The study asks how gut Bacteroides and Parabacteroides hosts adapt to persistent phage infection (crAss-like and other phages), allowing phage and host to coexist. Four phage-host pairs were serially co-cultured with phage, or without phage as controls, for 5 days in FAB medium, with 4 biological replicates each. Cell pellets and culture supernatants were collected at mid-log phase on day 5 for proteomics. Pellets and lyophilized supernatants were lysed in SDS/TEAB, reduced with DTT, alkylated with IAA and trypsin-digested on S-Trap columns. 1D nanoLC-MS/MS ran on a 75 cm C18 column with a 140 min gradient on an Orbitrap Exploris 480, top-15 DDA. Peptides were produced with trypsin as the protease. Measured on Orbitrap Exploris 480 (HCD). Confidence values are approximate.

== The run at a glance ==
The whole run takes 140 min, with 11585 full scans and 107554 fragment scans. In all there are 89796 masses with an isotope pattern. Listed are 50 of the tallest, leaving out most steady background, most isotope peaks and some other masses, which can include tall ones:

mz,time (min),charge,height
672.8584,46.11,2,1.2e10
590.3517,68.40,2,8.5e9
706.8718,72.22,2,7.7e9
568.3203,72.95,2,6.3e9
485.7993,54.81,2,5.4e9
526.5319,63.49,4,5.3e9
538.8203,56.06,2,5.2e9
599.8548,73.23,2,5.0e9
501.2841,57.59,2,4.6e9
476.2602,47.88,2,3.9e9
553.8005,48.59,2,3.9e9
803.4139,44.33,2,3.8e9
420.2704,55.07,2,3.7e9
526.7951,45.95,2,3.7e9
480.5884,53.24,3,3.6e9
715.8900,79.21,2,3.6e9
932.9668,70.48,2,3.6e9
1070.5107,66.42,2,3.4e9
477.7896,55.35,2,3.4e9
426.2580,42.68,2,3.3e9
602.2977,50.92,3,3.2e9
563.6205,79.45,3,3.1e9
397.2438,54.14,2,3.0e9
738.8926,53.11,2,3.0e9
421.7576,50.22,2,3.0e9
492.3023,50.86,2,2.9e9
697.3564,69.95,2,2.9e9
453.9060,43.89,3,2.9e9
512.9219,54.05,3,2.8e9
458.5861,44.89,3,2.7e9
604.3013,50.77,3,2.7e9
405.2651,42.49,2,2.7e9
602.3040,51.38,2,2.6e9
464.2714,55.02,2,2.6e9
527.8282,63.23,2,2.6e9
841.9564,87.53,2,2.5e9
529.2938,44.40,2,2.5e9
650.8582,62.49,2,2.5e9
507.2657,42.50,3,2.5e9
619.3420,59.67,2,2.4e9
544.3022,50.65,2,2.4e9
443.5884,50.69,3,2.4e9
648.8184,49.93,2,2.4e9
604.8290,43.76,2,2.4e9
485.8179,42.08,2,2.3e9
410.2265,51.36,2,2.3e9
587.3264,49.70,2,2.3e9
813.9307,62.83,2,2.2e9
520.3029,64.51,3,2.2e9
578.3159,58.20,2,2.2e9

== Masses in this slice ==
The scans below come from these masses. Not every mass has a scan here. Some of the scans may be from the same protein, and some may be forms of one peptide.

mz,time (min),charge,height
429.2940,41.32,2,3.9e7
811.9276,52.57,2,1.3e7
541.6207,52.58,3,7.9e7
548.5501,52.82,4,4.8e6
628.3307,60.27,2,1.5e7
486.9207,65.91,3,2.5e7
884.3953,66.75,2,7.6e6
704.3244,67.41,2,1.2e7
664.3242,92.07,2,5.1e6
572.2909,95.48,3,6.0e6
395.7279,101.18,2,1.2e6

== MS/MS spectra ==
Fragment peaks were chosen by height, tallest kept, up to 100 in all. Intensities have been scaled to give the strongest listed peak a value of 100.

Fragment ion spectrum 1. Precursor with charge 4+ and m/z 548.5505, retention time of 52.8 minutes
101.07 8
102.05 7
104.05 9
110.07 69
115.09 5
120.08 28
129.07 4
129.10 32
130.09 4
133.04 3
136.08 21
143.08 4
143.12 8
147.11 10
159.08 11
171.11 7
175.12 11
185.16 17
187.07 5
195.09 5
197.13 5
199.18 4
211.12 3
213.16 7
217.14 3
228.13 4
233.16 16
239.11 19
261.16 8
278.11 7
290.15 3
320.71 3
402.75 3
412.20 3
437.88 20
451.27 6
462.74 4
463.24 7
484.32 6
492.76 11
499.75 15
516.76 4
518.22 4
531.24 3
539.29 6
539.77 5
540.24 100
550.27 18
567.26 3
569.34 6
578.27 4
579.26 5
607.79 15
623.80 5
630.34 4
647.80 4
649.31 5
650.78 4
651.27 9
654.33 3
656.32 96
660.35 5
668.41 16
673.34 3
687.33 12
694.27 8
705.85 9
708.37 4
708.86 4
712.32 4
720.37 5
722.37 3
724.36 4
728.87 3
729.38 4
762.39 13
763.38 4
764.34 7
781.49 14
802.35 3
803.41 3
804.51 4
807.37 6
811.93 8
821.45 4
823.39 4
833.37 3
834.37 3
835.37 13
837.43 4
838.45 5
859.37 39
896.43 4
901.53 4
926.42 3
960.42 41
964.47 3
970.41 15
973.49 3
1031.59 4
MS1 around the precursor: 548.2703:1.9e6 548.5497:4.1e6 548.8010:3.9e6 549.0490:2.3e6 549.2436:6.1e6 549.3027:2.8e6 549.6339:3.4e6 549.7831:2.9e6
Peak labels: y1 at 175.12, y8 2+ at 492.76, y9 2+ at 550.27, y10 2+ at 607.79, y11 2+ at 656.32, y11 3+ at 437.88, y12 2+ at 705.85, y13 2+ at 762.39, y14 2+ at 811.93, y17 3+ at 660.35, b2 at 213.16, b5 at 569.34, b6 at 668.41, b7 at 781.49, y5-NH3 at 654.33, y11-NH3 2+ at 647.80, y14-NH3 2+ at 803.41, a2 at 185.16, imm. E at 102.05
Assignment: LVNNKVIVPDDAEIERNPR [firm]
Probable co-eluting peptide: HTGDFSMFR (2+, m/z 549.24): b2 at 239.11, y5 at 687.33, y6 at 802.35, y7 at 859.37, y8 at 960.42

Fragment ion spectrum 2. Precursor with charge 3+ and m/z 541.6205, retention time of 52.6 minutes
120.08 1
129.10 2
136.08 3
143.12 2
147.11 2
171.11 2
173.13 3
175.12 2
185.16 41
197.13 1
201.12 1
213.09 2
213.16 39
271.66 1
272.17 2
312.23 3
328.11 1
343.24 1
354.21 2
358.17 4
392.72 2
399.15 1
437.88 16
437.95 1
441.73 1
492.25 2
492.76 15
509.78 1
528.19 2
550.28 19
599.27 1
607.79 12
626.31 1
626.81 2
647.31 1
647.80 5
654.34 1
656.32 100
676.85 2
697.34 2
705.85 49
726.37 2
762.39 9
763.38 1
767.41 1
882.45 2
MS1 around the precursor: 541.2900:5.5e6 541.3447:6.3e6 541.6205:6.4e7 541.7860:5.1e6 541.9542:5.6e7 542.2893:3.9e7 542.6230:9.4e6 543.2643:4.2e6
Compared with scan 1, this peptide measures about 568.33 Da lighter. The peaks in common include scan 1's y1, y8 2+, y9 2+, y10 2+, y11 2+, y11 3+, y12 2+ and y13 2+. Moved by the same mass: that scan's b7 to 213.16 (b2 here).
Peak labels: y1 at 175.12, y2 at 272.17, y4 2+ at 271.66, y6 2+ at 392.72, y8 2+ at 492.76, y9 2+ at 550.28, y10 2+ at 607.79, y11 2+ at 656.32, y11 3+ at 437.88, y12 2+ at 705.85, y13 2+ at 762.39, b2 at 213.16, b3 at 312.23, y5-NH3 at 654.34, y6-NH3 at 767.41, y10-NH3 2+ at 599.27, y11-H2O 2+ at 647.31, y11-NH3 2+ at 647.80, y12-NH3 2+ at 697.34, a2 at 185.16, int. VP at 197.13, int. PD at 213.09, int. PDD at 328.11, int. PDDA at 399.15, int. PDDAE at 528.19
Assignment: VIVPDDAEIERNPR [firm]

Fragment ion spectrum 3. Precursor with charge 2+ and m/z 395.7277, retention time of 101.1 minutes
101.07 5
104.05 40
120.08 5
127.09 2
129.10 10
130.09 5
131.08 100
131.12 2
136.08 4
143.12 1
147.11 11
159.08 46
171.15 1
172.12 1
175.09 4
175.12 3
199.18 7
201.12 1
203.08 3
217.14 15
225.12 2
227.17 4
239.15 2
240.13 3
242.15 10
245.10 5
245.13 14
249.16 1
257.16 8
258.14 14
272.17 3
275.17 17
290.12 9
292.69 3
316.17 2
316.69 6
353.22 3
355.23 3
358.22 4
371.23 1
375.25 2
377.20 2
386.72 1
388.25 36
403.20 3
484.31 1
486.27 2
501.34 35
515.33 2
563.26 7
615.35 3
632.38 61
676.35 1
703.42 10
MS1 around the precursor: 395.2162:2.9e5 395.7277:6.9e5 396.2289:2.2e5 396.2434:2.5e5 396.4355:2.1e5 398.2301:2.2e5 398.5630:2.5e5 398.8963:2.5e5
Peak labels: nothing assigned
Assignment: no confident match

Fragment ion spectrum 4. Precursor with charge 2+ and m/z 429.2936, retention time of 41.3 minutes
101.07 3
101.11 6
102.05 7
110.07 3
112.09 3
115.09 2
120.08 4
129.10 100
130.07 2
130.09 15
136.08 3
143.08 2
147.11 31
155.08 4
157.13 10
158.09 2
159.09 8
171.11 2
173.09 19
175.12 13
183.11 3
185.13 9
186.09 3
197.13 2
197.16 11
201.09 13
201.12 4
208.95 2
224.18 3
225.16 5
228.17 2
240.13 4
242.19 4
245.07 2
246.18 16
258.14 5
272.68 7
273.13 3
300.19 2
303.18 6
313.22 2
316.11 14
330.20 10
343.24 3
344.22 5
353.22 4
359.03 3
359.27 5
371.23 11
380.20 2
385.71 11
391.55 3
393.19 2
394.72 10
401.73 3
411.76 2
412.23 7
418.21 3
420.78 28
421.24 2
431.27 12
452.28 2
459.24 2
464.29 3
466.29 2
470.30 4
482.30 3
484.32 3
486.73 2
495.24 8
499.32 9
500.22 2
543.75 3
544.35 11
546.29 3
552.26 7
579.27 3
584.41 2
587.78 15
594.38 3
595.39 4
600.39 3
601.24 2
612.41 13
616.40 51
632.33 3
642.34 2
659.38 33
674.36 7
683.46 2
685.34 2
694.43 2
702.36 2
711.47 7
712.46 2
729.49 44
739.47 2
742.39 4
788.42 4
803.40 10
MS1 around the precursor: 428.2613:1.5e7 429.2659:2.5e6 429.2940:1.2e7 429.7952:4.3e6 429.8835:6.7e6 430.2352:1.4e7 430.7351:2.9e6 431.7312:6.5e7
Peak labels: y1 at 147.11, y2 at 246.18, y3 at 359.27, y6 at 616.40, y7 at 729.49, b2 at 242.19, b3 at 313.22, b5 at 499.32, b6 at 612.41, b7 at 711.47, y1-H2O at 129.10, y1-NH3 at 130.09, y2-H2O at 228.17, y6-NH3 2+ at 300.19, y7-NH3 at 712.46, b2-H2O at 224.18, b2-NH3 at 225.16, b5-NH3 at 482.30, b6-NH3 at 595.39, a1 at 101.11, a6 at 584.41, precursor-NH3 2+ at 420.78, int. ASV-H2O at 240.13, int. ASV at 258.14, int. LASV at 371.23
Assignment: KLASVIVK [fair]; else KLASVLVK [speculative]
Leucine and isoleucine cannot be told apart here.

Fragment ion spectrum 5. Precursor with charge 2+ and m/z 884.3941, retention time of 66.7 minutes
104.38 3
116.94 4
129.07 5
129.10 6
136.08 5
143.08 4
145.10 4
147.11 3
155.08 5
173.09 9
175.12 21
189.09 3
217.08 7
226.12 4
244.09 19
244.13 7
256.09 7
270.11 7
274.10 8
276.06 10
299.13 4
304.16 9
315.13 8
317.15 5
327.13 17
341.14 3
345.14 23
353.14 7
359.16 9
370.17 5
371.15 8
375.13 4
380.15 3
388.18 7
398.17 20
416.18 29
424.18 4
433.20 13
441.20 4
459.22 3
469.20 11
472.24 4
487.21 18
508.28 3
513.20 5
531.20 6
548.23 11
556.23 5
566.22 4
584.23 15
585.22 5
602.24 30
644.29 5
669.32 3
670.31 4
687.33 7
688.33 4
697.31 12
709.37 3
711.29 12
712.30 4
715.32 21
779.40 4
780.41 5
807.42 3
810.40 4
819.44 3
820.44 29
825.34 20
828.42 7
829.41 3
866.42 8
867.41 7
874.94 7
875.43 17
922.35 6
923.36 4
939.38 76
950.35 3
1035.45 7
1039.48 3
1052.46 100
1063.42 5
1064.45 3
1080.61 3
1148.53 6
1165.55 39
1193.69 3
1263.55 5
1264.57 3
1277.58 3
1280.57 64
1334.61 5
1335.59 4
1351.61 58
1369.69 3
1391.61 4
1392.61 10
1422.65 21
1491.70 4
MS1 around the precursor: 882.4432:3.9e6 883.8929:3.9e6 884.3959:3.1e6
Peak labels: y1 at 175.12, y2 at 304.16, y3 at 433.20, y4 at 548.23, y5 at 711.29, y6 at 825.34, y7 at 939.38, y8 at 1052.46, y9 at 1165.55, y10 at 1280.57, y11 at 1351.61, y12 at 1422.65, b2 at 129.07, b3 at 244.09, b4 at 345.14, b5 at 416.18, b6 at 487.21, b7 at 602.24, b8 at 715.32, b9 at 828.42, y4-NH3 at 531.20, y7-NH3 at 922.35, y8-NH3 at 1035.45, y9-NH3 at 1148.53, y10-NH3 at 1263.55, b4-H2O at 327.13, b5-H2O at 398.17, b6-H2O at 469.20, b7-H2O at 584.23, b8-H2O at 697.31, b9-H2O at 810.40, b11-NH3 at 1039.48, a4 at 317.15, a5 at 388.18, a6 at 459.22, a8 at 687.33, int. AA at 143.08, int. TA-CO at 145.10, int. TA-H2O at 155.08, int. TA at 173.09, int. DT-CO at 189.09, int. DT at 217.08, int. TAA-H2O at 226.12, int. TAA at 244.13, int. GDT-H2O at 256.09, int. GDT at 274.10, int. DTAA at 359.16, imm. Y at 136.08
Assignment: AGDTAADIINNYDEER selected as M+1 [firm]

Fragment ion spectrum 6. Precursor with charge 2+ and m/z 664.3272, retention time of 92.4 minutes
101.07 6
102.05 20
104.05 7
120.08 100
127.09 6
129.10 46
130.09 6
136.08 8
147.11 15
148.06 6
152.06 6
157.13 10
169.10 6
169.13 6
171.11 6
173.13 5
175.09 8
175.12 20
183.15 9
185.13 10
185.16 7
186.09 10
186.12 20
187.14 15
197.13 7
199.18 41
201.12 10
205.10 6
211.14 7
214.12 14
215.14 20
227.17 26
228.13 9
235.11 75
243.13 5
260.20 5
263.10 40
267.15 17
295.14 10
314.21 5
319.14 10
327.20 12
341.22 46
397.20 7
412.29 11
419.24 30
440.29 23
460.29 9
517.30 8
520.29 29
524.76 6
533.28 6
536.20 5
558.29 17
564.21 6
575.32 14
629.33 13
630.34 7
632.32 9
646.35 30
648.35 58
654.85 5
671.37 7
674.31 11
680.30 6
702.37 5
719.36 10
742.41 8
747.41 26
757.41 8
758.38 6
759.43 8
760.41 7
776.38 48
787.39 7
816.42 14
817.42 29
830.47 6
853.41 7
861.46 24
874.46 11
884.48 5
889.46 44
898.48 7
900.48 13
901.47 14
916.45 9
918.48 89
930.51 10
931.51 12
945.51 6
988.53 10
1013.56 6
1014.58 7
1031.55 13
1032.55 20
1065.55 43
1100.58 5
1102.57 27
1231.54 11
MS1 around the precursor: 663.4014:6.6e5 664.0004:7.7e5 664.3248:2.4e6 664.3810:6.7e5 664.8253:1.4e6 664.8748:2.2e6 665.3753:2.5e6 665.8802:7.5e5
Peak labels: y1 at 175.12, y3 at 419.24, y4 at 520.29, y5 at 648.35, y6 at 747.41, y7 at 861.46, y8 at 918.48, y9 at 1065.55, y9 2+ at 533.28, b2 at 263.10, b6 at 680.30, y5-H2O at 630.34, y8-H2O at 900.48, y9-NH3 2+ at 524.76, b5-NH3 at 564.21, a2 at 235.11, int. FGN at 319.14, imm. Q at 101.07, imm. F at 120.08
Assignment: DFFGNVQTPFR [firm]
Probable co-eluting peptide: IINVLGSDGKLAE (2+, m/z 664.87): y1 at 148.06, b2 at 227.17, b3 at 341.22, b4 at 440.29, y5 at 517.30, y6 at 632.32, y7 at 719.36, y8 at 776.38, y9 at 889.46, y10 at 988.53, y11 at 1102.57

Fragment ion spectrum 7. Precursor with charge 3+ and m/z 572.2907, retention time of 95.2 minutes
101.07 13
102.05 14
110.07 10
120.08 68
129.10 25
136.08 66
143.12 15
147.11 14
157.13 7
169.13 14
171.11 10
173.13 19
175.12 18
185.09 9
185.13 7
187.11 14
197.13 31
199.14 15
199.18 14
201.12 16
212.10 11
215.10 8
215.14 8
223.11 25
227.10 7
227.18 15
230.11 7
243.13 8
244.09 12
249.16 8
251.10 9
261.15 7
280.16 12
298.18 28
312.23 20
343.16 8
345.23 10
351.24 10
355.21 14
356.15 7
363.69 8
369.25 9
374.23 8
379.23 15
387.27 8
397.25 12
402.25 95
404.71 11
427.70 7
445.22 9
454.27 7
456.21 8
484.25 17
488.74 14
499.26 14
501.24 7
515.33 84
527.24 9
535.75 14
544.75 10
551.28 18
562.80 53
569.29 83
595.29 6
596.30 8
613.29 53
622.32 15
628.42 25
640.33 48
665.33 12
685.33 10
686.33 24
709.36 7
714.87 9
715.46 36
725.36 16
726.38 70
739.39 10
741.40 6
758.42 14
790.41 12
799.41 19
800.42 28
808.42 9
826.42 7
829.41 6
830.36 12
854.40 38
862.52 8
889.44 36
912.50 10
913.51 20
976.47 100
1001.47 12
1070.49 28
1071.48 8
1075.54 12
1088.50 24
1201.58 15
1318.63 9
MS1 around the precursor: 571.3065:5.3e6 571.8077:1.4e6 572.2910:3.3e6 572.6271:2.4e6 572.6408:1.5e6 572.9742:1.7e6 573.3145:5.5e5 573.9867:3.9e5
Peak labels: y1 at 175.12, y7 at 790.41, y9 at 976.47, y9 2+ at 488.74, y10 at 1075.54, b7 at 854.40, b7 2+ at 427.70, imm. H at 110.07, imm. Y at 136.08
Assignment: HNPKYVDAC(cam)SIVGVR [good]

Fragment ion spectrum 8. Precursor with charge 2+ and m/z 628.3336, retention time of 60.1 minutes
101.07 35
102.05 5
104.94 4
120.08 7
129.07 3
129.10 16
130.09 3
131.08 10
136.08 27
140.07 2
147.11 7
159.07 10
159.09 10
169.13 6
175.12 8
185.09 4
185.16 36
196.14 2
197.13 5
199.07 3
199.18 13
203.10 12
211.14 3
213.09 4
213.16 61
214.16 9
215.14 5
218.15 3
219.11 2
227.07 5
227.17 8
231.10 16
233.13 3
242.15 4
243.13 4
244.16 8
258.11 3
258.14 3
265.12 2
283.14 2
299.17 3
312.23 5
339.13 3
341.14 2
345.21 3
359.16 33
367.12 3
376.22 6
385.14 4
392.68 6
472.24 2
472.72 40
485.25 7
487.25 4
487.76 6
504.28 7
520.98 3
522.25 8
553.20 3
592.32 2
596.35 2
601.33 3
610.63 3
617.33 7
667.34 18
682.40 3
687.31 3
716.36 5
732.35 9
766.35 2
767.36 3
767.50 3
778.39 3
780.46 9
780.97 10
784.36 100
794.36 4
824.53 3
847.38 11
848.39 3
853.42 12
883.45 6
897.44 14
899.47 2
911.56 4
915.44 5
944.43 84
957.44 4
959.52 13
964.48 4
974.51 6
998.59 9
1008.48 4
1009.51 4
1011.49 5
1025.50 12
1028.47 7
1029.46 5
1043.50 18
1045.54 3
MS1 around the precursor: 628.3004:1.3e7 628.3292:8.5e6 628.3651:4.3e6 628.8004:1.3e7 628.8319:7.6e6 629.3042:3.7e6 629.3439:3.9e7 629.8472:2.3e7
Compared with scan 2, this peptide measures about 367.19 Da lighter. Shared peaks include that scan's b2, b3 and y1. Shifted by that mass, divided by the ion's charge: that scan's y11 2+ to 472.72 (y8 2+ here), y12 2+ to 522.25 (y9 2+ here).
Peak labels: y1 at 175.12, y5 at 617.33, y6 at 732.35, y7 at 847.38, y8 at 944.43, y8 2+ at 472.72, y9 at 1043.50, y9 2+ at 522.25, b2 at 213.16, b3 at 312.23, a2 at 185.16, imm. E at 102.05
Assignment: VIVPDDAEIER [good]
Probable co-eluting peptide: TEQIPSDFYR (2+, m/z 628.30): b2 at 231.10, b3 at 359.16, b4 at 472.24, y3 at 485.25, y5 at 687.31, y6 at 784.36, y7 at 897.44, y8 at 1025.50

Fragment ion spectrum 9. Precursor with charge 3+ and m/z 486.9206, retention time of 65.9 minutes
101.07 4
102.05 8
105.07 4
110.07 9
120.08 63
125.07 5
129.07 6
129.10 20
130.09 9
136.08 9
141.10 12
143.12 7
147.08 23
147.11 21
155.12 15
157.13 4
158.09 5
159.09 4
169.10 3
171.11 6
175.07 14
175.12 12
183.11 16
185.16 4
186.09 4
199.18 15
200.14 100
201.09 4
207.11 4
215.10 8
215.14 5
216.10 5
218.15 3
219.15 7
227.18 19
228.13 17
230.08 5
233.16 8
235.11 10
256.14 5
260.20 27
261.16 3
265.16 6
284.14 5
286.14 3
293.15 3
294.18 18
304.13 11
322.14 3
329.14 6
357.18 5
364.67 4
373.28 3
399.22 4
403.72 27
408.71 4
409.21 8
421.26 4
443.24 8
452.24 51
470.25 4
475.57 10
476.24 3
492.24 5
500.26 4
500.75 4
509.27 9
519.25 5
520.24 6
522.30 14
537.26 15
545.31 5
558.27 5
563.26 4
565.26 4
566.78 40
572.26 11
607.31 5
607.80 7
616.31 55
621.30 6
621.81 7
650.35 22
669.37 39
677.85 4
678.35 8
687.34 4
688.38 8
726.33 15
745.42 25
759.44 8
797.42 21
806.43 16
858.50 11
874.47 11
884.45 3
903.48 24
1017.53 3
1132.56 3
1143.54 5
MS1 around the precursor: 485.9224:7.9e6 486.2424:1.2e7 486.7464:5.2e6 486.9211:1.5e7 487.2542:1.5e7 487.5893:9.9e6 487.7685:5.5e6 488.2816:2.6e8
Peak labels: y1 at 175.12, y3 at 421.26, y4 at 522.30, y5 at 669.37, y6 at 806.43, y6 2+ at 403.72, y7 at 903.48, y7 2+ at 452.24, y8 at 1017.53, y8 2+ at 509.27, y9 at 1132.56, y9 2+ at 566.78, y10 2+ at 616.31, b2 at 228.13, y1-NH3 at 158.09, y7-H2O 2+ at 443.24, y8-H2O 2+ at 500.26, y8-NH3 2+ at 500.75, y9-NH3 2+ at 558.27, y10-H2O 2+ at 607.31, y10-NH3 2+ at 607.80, a2 at 200.14, int. VD at 215.10, int. DN at 230.08, int. VDN at 329.14, imm. H at 110.07, imm. F at 120.08
Assignment: NIVDNPHFTFVR [firm]
Probable co-eluting peptide: SSFLQDFK (2+, m/z 486.24): y1 at 147.11, b2 at 175.07, y2 at 294.18, b3 at 322.14, y3 at 409.21, y4 at 537.26, y5 at 650.35, y6 at 797.42, y7 at 884.45

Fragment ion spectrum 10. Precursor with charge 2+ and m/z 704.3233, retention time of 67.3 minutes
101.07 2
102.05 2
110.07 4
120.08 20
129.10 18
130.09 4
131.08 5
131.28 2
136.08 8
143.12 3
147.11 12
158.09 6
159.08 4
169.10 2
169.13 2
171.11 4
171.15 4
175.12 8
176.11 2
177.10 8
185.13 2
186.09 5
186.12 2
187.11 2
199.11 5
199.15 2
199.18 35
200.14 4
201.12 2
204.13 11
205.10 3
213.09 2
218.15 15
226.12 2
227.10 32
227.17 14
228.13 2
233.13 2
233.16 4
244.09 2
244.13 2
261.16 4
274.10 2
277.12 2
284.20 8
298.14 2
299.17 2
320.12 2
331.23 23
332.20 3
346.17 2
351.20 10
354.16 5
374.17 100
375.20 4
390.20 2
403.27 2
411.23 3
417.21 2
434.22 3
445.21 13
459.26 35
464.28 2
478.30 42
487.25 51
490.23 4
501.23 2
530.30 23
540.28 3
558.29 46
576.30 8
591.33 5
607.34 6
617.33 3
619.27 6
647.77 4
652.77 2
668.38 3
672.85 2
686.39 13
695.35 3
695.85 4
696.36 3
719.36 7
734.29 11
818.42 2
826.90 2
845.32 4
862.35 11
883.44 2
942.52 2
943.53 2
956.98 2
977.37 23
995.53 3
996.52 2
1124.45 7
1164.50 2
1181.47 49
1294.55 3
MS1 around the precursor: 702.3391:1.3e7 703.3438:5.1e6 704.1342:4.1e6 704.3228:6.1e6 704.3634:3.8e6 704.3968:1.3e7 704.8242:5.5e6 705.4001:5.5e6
Peak labels: y1 at 175.12, y3 at 375.20, y4 at 490.23, y5 at 619.27, y6 at 734.29, y7 at 862.35, y8 at 977.37, y9 at 1124.45, y10 at 1181.47, y11 at 1294.55, y11 2+ at 647.77, b2 at 227.17, b3 at 284.20, y1-NH3 at 158.09, y7-NH3 at 845.32, a2 at 199.18, int. GFD at 320.12, imm. Q at 101.07, imm. E at 102.05, imm. F at 120.08
Assignment: LLGFDQDEDAER [firm]

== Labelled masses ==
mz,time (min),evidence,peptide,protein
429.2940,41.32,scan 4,KLASVIVK (uncertain),"rsmH, if the peptide is right"
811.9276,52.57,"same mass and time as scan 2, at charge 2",VIVPDDAEIERNPR,rsmH
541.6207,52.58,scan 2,VIVPDDAEIERNPR,rsmH
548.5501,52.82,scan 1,LVNNKVIVPDDAEIERNPR,rsmH
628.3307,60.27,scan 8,VIVPDDAEIER,rsmH
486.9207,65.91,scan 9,NIVDNPHFTFVR,rsmH
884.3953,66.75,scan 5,AGDTAADIINNYDEER selected as M+1,rsmH
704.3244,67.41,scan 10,LLGFDQDEDAER,rsmH
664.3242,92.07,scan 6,DFFGNVQTPFR,rsmH
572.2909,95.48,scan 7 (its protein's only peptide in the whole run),HNPKYVDAC(cam)SIVGVR,Phosphoadenosine phosphosulfate reductase family protein (A0A7J5PV95) (rests on one peptide)
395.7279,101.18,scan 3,unknown,-

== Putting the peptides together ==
- Scans 1, 2, 5, 6, 8, 9 and 10: 7 peptides of Ribosomal RNA small subunit methyltransferase H (rsmH, A0AB37MB67, Bacteroides intestinalis). These scans cover residues 52-75, 130-145 and 262-291 of its 303 residues. Scan 4 may belong here too.